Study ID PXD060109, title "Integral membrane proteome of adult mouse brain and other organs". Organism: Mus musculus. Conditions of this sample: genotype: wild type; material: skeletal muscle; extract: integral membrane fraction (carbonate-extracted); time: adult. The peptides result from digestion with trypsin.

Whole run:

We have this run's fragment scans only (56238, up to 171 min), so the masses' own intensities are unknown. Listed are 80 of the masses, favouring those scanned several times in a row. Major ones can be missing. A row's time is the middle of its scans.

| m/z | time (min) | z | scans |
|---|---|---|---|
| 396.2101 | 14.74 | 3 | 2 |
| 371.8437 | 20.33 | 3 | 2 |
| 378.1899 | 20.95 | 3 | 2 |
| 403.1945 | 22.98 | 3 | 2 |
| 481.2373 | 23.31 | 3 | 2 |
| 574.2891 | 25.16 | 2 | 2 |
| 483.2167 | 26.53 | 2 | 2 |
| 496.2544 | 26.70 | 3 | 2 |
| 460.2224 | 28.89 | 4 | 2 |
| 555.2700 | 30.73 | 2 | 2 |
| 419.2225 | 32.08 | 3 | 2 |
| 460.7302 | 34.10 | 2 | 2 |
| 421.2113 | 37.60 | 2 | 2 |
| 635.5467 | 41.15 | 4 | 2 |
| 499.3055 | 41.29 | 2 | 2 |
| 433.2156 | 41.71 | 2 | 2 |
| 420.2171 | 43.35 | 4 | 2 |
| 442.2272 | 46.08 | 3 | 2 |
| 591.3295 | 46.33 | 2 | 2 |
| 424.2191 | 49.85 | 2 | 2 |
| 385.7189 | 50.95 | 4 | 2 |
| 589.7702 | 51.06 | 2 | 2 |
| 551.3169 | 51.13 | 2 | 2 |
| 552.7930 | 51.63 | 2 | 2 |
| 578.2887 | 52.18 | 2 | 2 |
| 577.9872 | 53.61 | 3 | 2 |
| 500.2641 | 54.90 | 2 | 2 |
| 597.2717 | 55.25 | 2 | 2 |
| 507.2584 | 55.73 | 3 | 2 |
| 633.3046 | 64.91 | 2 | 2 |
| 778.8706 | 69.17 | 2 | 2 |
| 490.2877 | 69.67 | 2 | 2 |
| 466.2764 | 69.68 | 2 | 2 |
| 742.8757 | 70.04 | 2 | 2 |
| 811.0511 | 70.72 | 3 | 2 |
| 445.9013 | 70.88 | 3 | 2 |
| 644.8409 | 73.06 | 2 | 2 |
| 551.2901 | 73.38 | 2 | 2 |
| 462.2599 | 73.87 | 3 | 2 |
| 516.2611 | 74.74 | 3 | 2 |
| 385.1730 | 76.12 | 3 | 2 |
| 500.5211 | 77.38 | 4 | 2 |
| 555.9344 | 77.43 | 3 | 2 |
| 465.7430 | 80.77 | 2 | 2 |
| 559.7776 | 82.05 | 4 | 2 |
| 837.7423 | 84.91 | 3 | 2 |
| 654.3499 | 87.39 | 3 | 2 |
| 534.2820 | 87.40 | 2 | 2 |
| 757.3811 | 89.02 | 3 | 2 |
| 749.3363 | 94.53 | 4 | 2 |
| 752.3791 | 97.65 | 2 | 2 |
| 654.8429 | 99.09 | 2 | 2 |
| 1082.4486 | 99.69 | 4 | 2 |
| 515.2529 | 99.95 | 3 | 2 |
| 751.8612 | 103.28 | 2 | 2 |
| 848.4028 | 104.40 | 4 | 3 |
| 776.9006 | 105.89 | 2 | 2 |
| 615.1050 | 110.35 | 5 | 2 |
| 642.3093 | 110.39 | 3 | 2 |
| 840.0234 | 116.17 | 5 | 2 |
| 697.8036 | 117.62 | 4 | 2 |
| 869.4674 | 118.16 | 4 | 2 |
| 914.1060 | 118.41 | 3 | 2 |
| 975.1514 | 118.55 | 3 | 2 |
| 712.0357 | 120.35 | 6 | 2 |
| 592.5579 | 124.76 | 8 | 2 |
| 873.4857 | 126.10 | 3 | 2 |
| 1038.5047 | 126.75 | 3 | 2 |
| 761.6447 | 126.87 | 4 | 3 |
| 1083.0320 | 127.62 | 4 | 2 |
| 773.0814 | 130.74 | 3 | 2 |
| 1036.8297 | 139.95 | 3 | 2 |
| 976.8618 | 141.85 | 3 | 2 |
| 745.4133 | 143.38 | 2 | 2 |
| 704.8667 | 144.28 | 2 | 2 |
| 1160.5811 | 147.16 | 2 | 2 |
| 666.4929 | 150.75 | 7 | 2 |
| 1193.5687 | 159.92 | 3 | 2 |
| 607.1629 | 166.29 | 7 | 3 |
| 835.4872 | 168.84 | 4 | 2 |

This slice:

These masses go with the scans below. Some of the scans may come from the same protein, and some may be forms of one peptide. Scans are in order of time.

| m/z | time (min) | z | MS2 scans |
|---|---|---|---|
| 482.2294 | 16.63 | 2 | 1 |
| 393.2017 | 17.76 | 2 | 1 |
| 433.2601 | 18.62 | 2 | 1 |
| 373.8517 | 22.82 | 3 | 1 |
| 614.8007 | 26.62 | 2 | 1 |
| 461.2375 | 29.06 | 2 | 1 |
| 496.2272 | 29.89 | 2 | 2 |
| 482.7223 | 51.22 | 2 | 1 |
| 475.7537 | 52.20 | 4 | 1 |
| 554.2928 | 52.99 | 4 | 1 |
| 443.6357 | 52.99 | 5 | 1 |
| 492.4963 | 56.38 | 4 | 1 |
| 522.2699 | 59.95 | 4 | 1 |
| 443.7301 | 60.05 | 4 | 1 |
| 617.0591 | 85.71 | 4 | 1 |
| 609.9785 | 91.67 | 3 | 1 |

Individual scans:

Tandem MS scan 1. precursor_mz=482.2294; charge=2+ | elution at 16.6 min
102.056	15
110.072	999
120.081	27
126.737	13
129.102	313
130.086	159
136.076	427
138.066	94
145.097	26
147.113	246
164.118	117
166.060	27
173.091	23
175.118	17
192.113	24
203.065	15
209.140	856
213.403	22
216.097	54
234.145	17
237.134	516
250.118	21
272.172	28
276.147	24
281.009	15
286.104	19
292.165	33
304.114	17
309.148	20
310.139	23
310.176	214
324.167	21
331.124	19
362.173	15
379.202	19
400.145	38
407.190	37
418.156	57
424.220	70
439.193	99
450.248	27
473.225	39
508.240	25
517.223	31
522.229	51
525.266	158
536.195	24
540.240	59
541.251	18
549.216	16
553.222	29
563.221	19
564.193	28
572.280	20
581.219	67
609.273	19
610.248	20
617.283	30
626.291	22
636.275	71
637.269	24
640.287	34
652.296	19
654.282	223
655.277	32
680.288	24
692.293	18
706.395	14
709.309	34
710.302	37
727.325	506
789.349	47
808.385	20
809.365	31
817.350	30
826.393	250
Peptide candidates:
1. HVSDTNYK	99%
Assigned peaks: immonium H 110.07; y1-H2O 129.10; y1-NH3 130.09; immonium Y 136.08; y1 147.11; SD internal 203.07; a2 209.14; TN internal 216.10; b2 237.13; SDT-H2O internal 286.10; y2-H2O 292.17; SDT internal 304.11; y2 310.18; b3 324.17; DTN internal 331.12; y3-NH3 407.19; SDTN internal 418.16; y3 424.22; b4 439.19; precursor-H2O++ 473.23; y4-NH3 508.24; b5-H2O 522.23; y4 525.27; b5 540.24; a6 626.29; b6-H2O 636.28; y5 640.29; b6 654.28; y6-H2O 709.31; y6-NH3 710.30; y6 727.33; a7 789.35; y7-H2O 808.39; y7-NH3 809.37; b7 817.35; y7 826.39

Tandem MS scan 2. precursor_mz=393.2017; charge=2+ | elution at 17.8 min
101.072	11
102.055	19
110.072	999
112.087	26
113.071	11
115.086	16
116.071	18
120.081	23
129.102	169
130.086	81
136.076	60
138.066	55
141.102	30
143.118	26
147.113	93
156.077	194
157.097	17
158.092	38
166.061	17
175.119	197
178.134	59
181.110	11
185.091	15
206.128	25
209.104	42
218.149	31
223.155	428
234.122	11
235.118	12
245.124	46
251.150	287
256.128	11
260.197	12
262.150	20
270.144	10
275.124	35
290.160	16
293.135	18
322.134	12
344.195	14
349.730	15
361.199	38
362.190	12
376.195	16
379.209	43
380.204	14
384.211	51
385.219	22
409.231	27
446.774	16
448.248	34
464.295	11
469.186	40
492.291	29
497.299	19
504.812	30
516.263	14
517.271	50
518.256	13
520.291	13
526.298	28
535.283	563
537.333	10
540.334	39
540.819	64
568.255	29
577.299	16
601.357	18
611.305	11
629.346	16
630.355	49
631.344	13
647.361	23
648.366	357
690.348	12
Peptide candidates:
1. HAMEVAK	98%
Assigned peaks: immonium E 102.06; immonium H 110.07; y1-H2O 129.10; y1-NH3 130.09; y1 147.11; a2 181.11; b2 209.10; y2 218.15; b3-H2O 322.13; b4 469.19; b5 568.26; y5 577.30

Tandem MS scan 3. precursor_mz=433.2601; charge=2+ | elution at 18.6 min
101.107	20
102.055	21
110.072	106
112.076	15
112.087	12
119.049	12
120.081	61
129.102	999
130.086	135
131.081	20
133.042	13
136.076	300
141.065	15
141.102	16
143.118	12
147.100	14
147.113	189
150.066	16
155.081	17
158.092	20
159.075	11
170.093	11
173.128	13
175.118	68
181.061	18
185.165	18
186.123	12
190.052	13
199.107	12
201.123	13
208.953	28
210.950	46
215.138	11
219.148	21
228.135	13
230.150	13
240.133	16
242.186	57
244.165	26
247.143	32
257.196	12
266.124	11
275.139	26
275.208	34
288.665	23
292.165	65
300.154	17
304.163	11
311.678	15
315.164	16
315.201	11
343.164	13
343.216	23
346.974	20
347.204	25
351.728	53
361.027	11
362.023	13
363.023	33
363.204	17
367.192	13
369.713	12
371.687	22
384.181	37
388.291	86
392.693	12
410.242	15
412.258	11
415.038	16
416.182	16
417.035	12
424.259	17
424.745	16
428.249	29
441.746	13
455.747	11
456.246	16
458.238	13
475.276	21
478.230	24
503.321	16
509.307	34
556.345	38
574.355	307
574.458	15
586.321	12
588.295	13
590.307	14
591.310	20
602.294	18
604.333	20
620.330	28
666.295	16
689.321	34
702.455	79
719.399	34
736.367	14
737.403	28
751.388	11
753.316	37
Peptide candidates:
1. YKADLKK	99%
Assigned peaks: immonium K 101.11; y1-H2O 129.10; y1-NH3 130.09; immonium Y 136.08; y1 147.11; y2-H2O 257.20; b2-NH3 275.14; y2 275.21; b2 292.17; ADL internal 300.15; KAD internal 315.16; y6-NH3++ 343.22; y6++ 351.73; b3 363.20; y3 388.29; precursor-H2O++ 424.26; precursor-NH3++ 424.75; KADL internal 428.25; b4 478.23; y4 503.32; y5-H2O 556.35; y5 574.36; b5 591.31; y6 702.46; b6 719.40

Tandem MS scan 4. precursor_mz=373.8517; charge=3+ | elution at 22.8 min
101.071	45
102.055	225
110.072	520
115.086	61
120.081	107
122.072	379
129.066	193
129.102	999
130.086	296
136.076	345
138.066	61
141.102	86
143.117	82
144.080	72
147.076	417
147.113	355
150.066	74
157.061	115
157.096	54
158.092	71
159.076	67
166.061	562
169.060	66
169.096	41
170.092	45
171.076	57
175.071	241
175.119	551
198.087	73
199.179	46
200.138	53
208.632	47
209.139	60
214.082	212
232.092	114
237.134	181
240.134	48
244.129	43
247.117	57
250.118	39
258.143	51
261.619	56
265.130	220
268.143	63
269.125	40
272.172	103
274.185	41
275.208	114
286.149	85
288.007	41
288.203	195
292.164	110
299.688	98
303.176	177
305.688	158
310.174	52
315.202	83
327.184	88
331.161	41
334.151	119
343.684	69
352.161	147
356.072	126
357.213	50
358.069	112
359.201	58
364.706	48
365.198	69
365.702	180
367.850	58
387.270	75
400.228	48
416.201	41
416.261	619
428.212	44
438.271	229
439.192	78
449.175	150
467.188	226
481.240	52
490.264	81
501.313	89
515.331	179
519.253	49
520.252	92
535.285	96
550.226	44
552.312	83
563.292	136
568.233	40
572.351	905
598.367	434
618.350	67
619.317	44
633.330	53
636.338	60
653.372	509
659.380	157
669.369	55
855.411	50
Peptide candidates:
1. [Formyl]-HVSDTNYKK	90%
Assigned peaks: immonium H 110.07; y1-H2O 129.10; y1-NH3 130.09; immonium Y 136.08; a1 138.07; y1 147.11; b1 166.06; a2 237.13; b2-H2O 247.12; b2 265.13; y4-NH3++ 268.14; y2 275.21; y5++ 327.18; b3-H2O 334.15; b3 352.16; precursor-H2O+++ 367.85; y7++ 428.21; y3 438.27; a4 439.19; b4-H2O 449.18; b4 467.19; y4-NH3 535.29; b5-H2O 550.23; y4 552.31; b5 568.23; y5-NH3 636.34; y7 855.41

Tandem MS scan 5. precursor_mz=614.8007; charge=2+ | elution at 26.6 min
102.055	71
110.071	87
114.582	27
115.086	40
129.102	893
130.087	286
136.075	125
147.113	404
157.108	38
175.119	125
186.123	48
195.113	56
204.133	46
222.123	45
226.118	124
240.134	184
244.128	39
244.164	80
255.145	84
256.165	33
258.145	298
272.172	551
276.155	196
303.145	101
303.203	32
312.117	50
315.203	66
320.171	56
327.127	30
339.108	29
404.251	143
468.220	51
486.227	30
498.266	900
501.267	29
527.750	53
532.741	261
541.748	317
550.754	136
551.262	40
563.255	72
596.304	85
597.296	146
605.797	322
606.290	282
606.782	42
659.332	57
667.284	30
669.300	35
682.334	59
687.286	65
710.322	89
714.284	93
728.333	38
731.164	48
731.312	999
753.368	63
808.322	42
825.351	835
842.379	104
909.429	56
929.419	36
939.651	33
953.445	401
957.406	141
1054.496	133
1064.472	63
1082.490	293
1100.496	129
Peptide candidates:
1. YRENFDKEK	99%
Assigned peaks: immonium E 102.06; y1-H2O 129.10; y1-NH3 130.09; immonium Y 136.08; y1 147.11; DK internal 244.13; y2-H2O 258.15; y2 276.16; b2-NH3 303.15; b2 320.17; y3 404.25; b7-H2O++ 468.22; y4-H2O 501.27; b8-H2O++ 532.74; b8++ 541.75; b4 563.26; precursor-H2O++ 605.80; precursor-NH3++ 606.29; a5 682.33; b5 710.32; b6-NH3 808.32; b6 825.35; y7 909.43; b7 953.45; a8 1054.50; b8-H2O 1064.47; b8 1082.49

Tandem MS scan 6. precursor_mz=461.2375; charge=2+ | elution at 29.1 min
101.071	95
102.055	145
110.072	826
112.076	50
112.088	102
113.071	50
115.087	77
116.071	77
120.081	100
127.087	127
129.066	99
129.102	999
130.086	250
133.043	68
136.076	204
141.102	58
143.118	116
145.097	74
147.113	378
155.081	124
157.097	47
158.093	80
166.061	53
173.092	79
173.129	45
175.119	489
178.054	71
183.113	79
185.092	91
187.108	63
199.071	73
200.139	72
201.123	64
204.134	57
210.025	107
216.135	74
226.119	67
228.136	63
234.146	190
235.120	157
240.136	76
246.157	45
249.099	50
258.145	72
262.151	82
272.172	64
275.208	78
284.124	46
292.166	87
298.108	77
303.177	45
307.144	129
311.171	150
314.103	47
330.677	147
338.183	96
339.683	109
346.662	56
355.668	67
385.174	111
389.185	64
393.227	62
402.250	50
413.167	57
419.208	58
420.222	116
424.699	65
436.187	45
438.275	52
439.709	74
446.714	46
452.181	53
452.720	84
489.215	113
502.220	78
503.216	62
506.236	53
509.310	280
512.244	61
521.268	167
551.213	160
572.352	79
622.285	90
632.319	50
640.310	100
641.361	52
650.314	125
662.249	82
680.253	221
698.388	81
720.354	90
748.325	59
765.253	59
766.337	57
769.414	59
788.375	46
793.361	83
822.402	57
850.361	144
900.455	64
Peptide candidates:
1. [Gln->pyro-Glu]-QSDVAYKK	85%
2. something else	15%
Assigned peaks: immonium Q 101.07; y1-H2O 129.10; y1-NH3 130.09; immonium Y 136.08; y1 147.11; b2 199.07; y2 275.21; b3 314.10; a4 385.17; b4 413.17; y3 438.28; precursor-NH3++ 452.72; y4 509.31
Looks chimeric with: KEEDPHTTLHETASSR, charge 4, m/z 460.22; its peaks: y1 175.12; b2 258.15; y2 262.15; y4 420.22; y5 521.27; y6 650.31; y8 900.46

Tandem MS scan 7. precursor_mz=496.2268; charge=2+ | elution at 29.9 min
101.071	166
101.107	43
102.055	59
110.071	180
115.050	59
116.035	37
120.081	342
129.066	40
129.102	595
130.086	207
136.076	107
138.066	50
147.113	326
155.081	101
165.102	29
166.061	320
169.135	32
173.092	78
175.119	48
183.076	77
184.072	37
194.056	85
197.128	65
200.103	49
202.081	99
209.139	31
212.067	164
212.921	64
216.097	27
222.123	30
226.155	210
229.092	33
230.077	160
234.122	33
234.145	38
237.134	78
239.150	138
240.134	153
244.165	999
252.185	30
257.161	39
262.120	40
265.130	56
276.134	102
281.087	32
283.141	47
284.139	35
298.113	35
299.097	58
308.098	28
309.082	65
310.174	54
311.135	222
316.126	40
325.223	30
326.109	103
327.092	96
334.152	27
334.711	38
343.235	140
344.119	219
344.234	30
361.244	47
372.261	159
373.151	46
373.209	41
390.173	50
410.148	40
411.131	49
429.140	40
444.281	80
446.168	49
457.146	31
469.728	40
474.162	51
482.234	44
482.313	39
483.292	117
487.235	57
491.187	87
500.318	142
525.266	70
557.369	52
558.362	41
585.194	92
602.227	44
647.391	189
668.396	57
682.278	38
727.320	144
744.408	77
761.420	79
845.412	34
Compared with scan 1, the neutral mass is about 27.99 Da heavier. Shared peaks include that scan's y1, y2, y4 and y6. Moved by the same mass: that scan's b2 to 265.13, b6 to 682.28.
Peptide candidates:
1. [Formyl]-HVSDTNYK	90%
Assigned peaks: immonium K 101.11; immonium H 110.07; y1-H2O 129.10; y1-NH3 130.09; immonium Y 136.08; a1 138.07; y1 147.11; b1 166.06; a2 237.13; b2 265.13; y2 310.17; b3-H2O 334.15; y4 525.27; b6 682.28; y6 727.32

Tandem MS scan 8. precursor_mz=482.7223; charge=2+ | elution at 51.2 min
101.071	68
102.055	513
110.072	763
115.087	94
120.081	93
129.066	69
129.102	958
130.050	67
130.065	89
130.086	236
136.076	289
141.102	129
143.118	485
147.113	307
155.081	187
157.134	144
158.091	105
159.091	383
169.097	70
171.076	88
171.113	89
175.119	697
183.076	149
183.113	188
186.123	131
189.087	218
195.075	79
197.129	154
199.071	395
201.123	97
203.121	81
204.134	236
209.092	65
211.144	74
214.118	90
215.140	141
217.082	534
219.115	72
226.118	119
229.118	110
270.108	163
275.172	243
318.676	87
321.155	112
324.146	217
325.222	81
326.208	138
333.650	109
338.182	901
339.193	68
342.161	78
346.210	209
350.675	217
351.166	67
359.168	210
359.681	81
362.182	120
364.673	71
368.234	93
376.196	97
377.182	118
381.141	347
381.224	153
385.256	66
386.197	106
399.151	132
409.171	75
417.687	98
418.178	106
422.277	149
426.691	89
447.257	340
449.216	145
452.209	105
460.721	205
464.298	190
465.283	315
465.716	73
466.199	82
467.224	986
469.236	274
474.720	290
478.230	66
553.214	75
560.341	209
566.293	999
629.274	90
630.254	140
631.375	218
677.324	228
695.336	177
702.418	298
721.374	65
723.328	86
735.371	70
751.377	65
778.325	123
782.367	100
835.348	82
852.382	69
Peptide candidates:
1. [Gln->pyro-Glu]-QASEVEYR	99%
Assigned peaks: immonium Q 101.07; immonium E 102.06; immonium Y 136.08; a2 155.08; y1-NH3 158.09; y1 175.12; b2 183.08; b3 270.11; y2-NH3 321.16; y2 338.18; b4-H2O 381.14; b4 399.15; y3-H2O 449.22; y3 467.22; y4 566.29; y5-H2O 677.32; y5 695.34; y6 782.37

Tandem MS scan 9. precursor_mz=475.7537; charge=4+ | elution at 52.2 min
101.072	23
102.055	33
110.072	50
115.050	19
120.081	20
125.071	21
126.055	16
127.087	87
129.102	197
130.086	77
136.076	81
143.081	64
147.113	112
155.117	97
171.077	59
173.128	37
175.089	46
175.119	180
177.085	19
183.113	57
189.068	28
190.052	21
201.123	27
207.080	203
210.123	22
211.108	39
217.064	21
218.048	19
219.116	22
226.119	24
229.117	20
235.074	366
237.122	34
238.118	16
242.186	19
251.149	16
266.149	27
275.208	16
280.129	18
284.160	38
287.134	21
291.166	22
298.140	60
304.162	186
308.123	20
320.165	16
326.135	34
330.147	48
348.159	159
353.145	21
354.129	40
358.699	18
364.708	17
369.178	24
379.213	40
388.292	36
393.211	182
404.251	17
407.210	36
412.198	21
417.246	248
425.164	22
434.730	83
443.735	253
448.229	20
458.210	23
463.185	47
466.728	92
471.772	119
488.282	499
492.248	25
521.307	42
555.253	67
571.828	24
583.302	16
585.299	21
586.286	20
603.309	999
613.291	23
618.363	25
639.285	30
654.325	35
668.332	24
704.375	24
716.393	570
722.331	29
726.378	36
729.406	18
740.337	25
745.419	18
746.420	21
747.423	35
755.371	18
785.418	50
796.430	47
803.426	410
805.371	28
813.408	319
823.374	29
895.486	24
Peptide candidates:
1. ENLHYTTVADRPDIKK	90%
Assigned peaks: a1 102.06; immonium H 110.07; y1-H2O 129.10; y1-NH3 130.09; immonium Y 136.08; y1 147.11; y2 275.21; y3 388.29; y8++ 471.77; y9++ 521.31; y10++ 571.83; b15+++ 585.30; b5-H2O 639.29; b6-H2O 740.34
Looks chimeric with: M[Oxidation]SLDAIER, charge 2, m/z 475.73; its peaks: y1 175.12; b2 235.07; y2 304.16; b3 348.16; y3 417.25; b4 463.19; y4 488.28; y5 603.31; y6 716.39; y7 803.43

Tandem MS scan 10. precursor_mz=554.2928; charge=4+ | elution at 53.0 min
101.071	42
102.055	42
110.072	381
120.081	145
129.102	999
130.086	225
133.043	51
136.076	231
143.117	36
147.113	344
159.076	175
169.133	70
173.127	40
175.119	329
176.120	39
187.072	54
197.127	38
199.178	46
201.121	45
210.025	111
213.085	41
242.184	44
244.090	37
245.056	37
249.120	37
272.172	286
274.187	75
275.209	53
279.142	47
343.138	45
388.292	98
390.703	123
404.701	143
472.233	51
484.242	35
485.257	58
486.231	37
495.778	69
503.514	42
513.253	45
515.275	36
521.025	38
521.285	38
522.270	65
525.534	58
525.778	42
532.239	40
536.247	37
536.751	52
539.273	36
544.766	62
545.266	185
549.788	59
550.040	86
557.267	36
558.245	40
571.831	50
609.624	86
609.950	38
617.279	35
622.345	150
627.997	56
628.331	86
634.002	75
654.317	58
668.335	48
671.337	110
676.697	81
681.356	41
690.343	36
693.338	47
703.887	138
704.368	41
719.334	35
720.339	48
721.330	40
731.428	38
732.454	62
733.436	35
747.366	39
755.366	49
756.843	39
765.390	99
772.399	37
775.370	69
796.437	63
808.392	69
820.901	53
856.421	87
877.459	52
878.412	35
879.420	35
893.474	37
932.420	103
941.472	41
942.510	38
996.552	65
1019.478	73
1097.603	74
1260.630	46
Relative to scan 9, the neutral mass is about 314.16 Da heavier. The peaks in common include that scan's y1, y2, y3 and y10++.
Peptide candidates:
1. DAKENLHYTTVADRPDIKK	99%
Assigned peaks: immonium E 102.06; immonium H 110.07; y1-H2O 129.10; y1-NH3 130.09; immonium Y 136.08; y1 147.11; a2 159.08; b2 187.07; y2 275.21; y3 388.29; b7++ 404.70; b8++ 486.23; y13+++ 515.28; y18++++ 525.53; b9++ 536.75; precursor-H2O++++ 549.79; precursor-NH3++++ 550.04; b5 558.25; y10++ 571.83; b16+++ 609.62; y11++ 622.35; y16+++ 634.00; b6-NH3 654.32; b6 671.34; y17+++ 676.70; y12++ 703.89; b13-NH3++ 721.33; b7 808.39; b15++ 856.42; y15-NH3++ 877.46

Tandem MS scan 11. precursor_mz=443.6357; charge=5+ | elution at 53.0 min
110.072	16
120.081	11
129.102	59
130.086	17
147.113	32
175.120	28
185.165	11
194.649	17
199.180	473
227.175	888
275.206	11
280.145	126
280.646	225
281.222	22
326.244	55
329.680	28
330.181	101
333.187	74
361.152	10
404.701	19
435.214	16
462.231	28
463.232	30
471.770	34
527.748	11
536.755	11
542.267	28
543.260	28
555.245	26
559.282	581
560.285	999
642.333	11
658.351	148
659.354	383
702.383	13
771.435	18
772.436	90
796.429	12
Same neutral mass as scan 10, at another charge and at about the same time. Shared peaks include that scan's b7++, b9++, y1 and y2.
Peptide candidates:
1. DAKENLHYTTVADRPDIKK	90%
Assigned peaks: immonium H 110.07; y1-H2O 129.10; y1-NH3 130.09; y1 147.11; y3++ 194.65; y2 275.21; b7++ 404.70; y8++ 471.77; b9-H2O++ 527.75; b9++ 536.76

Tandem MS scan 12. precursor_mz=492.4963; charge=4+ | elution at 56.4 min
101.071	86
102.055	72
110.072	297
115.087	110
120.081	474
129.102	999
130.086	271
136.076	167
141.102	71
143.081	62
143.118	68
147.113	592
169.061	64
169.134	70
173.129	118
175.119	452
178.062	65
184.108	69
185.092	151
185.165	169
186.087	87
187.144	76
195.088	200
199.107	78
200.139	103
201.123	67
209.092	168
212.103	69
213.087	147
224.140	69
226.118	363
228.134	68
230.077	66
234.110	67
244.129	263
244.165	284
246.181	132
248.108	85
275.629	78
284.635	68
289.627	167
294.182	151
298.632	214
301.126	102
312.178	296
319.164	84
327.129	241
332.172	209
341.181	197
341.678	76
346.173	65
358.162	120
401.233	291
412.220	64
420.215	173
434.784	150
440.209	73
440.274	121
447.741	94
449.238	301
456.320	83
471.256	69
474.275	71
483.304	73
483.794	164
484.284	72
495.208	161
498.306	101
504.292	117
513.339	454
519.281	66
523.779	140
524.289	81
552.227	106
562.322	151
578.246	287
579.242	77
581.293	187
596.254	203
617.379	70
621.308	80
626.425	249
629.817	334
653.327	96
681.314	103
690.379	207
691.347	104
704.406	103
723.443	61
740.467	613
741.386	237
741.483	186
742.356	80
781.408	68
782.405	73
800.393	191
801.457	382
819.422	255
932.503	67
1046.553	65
Peptide candidates:
1. GHYHTIPDNLEQLHHR	99%
Assigned peaks: immonium Q 101.07; immonium E 102.06; immonium H 110.07; immonium Y 136.08; y1 175.12; b2 195.09; b4++ 248.11; b5-H2O++ 289.63; b5++ 298.63; y2 312.18; PDN internal 327.13; b6-H2O++ 346.17; y10+++ 420.22; y3 449.24; b4 495.21; y8++ 523.78; y4 562.32; b5-H2O 578.25; y9++ 581.29; b5 596.25; y10-NH3++ 621.31; y10++ 629.82; y5 690.38; y6 819.42; y7 932.50; y8 1046.55

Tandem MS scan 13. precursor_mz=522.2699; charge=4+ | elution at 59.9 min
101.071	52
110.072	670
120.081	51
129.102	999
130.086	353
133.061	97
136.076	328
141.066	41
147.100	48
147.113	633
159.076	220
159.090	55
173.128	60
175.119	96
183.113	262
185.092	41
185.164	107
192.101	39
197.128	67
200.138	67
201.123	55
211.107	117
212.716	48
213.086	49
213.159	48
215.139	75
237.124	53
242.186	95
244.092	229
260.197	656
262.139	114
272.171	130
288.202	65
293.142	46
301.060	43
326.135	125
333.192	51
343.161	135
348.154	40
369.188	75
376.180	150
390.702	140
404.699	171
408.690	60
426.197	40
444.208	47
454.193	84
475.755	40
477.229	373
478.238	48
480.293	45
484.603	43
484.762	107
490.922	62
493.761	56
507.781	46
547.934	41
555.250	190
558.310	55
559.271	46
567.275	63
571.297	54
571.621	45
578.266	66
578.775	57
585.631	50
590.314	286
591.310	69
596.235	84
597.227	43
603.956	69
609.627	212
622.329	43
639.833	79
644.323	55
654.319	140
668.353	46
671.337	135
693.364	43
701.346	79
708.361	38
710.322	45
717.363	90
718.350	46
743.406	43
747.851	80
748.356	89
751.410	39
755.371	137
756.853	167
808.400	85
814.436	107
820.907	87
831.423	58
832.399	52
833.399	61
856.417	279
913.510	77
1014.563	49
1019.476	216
Against scan 10, the neutral mass is about 128.09 Da lighter. Recurring here: scan 10's b6, b7, b7++, b15++, b16+++ and y1. Shifted by that mass, divided by the ion's charge: that scan's y3 to 260.20 (y2 here), y10++ to 507.78 (y9++ here), y11++ to 558.31 (y10++ here), y12++ to 639.83 (y11++ here), y16+++ to 591.31 (y15+++ here).
Peptide candidates:
1. DAKENLHYTTVADRPDIK	99%
Assigned peaks: immonium H 110.07; y1-H2O 129.10; y1-NH3 130.09; immonium Y 136.08; y1 147.11; a2 159.08; TV-CO internal 173.13; TV-H2O internal 183.11; PD-CO internal 185.09; AK internal 200.14; TV internal 201.12; PD internal 213.09; y2-H2O 242.19; EN internal 244.09; y2 260.20; DRP internal 369.19; b7++ 404.70; b4-H2O 426.20; b4 444.21; y16++++ 475.76; b8-H2O++ 477.23; y9++ 507.78; y10++ 558.31; b10-H2O++ 578.27; b10-NH3++ 578.78; y15+++ 591.31; b16+++ 609.63; y11++ 639.83; b6-NH3 654.32; b6 671.34; y12++ 708.36; y6 743.41; b7 808.40; y7 814.44; b15++ 856.42; y8 913.51; y9 1014.56

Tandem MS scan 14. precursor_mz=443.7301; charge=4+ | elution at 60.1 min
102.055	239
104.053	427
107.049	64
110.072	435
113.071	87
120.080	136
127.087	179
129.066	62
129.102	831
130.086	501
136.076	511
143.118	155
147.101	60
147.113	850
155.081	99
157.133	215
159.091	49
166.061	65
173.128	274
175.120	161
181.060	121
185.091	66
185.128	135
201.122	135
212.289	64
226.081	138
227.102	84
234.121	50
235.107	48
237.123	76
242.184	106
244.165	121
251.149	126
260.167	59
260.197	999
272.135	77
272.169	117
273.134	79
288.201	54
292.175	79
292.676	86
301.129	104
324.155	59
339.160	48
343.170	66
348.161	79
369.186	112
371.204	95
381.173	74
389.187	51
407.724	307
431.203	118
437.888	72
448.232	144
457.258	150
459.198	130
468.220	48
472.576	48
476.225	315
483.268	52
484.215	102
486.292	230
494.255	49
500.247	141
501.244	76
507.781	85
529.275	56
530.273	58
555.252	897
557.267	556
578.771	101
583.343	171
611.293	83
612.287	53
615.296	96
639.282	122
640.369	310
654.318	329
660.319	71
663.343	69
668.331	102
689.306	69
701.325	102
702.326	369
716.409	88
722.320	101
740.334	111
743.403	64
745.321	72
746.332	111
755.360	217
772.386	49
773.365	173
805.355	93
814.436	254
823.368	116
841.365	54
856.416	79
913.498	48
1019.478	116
Relative to scan 9, the neutral mass is about 128.09 Da lighter. Recurring here: that scan's y1. Shifted by that mass, divided by the ion's charge: scan 9's y3 to 260.20 (y2 here), y8++ to 407.72 (y7++ here), y9++ to 457.26 (y8++ here), y10++ to 507.78 (y9++ here).
Peptide candidates:
1. ENLHYTTVADRPDIK	99%
Assigned peaks: a1 102.06; immonium H 110.07; y1-H2O 129.10; y1-NH3 130.09; immonium Y 136.08; y1 147.11; b2-H2O 226.08; y2-H2O 242.18; y2 260.20; ADR internal 343.17; DRP internal 369.19; y7++ 407.72; y8++ 457.26; y12+++ 472.58; b4-H2O 476.23; DRPD internal 484.22; y9++ 507.78; b5-H2O 639.28; b6-H2O 740.33; y6 743.40; y7 814.44
Looks chimeric with: RDVEGMGPPEIK, charge 3, m/z 443.23; its peaks: b2 272.14; b3 371.20; y4 486.29; b4 500.25; b5 557.27; y5 583.34; y6 640.37

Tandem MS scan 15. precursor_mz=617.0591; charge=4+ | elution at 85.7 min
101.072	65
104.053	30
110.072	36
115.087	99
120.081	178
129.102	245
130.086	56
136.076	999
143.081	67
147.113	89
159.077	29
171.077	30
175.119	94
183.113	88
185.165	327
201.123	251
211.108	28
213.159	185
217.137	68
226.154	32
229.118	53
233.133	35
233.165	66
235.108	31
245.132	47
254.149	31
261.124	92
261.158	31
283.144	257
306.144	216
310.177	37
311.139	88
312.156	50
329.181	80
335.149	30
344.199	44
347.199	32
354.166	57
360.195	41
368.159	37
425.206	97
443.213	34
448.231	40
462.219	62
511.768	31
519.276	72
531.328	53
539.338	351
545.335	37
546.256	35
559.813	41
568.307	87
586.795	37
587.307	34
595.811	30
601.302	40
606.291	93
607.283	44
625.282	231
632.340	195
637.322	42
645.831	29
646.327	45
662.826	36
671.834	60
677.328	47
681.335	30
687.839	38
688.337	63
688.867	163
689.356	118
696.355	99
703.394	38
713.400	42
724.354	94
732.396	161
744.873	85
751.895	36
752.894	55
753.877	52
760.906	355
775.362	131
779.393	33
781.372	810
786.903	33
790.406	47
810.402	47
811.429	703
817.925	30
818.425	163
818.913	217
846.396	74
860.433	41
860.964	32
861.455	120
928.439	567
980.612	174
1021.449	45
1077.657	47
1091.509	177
Peptide candidates:
1. ESLIM[Oxidation]HHVLNTSQLASSYQYK	99%
Assigned peaks: immonium Q 101.07; immonium M 104.05; immonium H 110.07; y1-H2O 129.10; y1-NH3 130.09; immonium Y 136.08; y1 147.11; y3-NH3++ 211.11; y2 310.18; b3-H2O 312.16; b10-H2O++ 586.80; b10++ 595.81; y4 601.30; b11-H2O++ 637.32; b11++ 646.33; b12-NH3++ 681.34; y5 688.34; b13-H2O++ 744.87; b13++ 753.88; y6 775.36; y20+++ 779.39; b14++ 810.40; y7 846.40

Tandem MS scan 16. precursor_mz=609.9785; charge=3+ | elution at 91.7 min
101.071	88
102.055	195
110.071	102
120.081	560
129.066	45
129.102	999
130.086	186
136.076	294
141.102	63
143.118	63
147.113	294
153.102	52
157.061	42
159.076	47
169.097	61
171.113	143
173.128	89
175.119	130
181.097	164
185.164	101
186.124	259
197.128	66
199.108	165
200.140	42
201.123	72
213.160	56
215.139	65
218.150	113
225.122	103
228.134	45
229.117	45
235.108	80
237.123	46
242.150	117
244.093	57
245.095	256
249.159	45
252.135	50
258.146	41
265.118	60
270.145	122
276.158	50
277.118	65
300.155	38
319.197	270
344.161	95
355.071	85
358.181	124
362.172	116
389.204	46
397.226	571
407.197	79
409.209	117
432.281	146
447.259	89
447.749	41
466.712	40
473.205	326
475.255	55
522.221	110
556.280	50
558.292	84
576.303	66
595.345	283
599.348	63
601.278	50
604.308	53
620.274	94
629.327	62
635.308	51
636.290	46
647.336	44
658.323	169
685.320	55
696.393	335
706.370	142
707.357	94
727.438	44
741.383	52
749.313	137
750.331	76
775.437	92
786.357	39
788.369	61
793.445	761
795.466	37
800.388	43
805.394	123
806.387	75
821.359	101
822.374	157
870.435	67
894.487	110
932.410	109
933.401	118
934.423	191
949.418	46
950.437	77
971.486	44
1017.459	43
Peptide candidates:
1. GKPM[Oxidation]LDFETPTYITAK	99%
Assigned peaks: immonium E 102.06; immonium F 120.08; y1-H2O 129.10; y1-NH3 130.09; immonium Y 136.08; y1 147.11; b2-NH3 169.10; TP-CO internal 171.11; TP-H2O internal 181.10; b2 186.12; IT-H2O internal 197.13; TP internal 199.11; y2-H2O 200.14; y2-NH3 201.12; IT internal 215.14; y2 218.15; LD internal 229.12; TY-CO internal 237.12; PM[Oxidation] internal 245.10; TY internal 265.12; FE internal 277.12; TPT internal 300.16; y3 319.20; PTY-H2O internal 344.16; PM[Oxidation]L internal 358.18; PTY internal 362.17; y7++ 397.23; y4 432.28; y8++ 447.75; PM[Oxidation]LD internal 473.21; PTYI internal 475.26; PTYIT internal 576.30; y5 595.35; precursor-NH3+++ 604.31; PM[Oxidation]LDF internal 620.27; PTYITA internal 647.34; b6 658.32; y6 696.39; PM[Oxidation]LDFE internal 749.31; y7-H2O 775.44; b7-NH3 788.37; y7 793.45; b7 805.39; b8-CH4SO 870.44; y8 894.49; b9-CH4SO 971.49

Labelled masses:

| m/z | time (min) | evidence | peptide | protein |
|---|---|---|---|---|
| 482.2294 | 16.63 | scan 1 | HVSDTNYK | Neb |
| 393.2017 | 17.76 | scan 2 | HAMEVAK | Neb |
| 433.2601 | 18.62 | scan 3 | YKADLKK | Neb |
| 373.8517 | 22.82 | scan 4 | [Formyl]-HVSDTNYKK | Neb |
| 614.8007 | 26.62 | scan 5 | YRENFDKEK | Neb |
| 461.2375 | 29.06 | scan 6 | [Gln->pyro-Glu]-QSDVAYKK | Neb |
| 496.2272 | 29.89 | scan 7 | [Formyl]-HVSDTNYK | Neb |
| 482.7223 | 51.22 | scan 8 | [Gln->pyro-Glu]-QASEVEYR | Neb |
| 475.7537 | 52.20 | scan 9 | ENLHYTTVADRPDIKK | Neb |
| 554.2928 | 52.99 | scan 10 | DAKENLHYTTVADRPDIKK | Neb |
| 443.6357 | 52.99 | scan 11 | DAKENLHYTTVADRPDIKK | Neb |
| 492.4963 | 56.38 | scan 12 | GHYHTIPDNLEQLHHR | Neb |
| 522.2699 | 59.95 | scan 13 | DAKENLHYTTVADRPDIK | Neb |
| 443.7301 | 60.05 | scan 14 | ENLHYTTVADRPDIK | Neb |
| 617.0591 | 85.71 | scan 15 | ESLIM[Oxidation]HHVLNTSQLASSYQYK | Neb |
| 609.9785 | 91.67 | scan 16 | GKPM[Oxidation]LDFETPTYITAK | Neb |

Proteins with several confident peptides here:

- Scans 1, 2, 3, 4, 5, 6, 7, 8, 9, 10, 11, 12, 13, 14, 15 and 16: 14 peptides of Nebulin (Neb, A0A571BF58). These scans cover residues 6442-6450, 6472-6478, 6480-6506, 6513-6520, 6554-6562, 6591-6597, 6607-6627, 6635-6650 and 6670-6685 of its 7523 residues.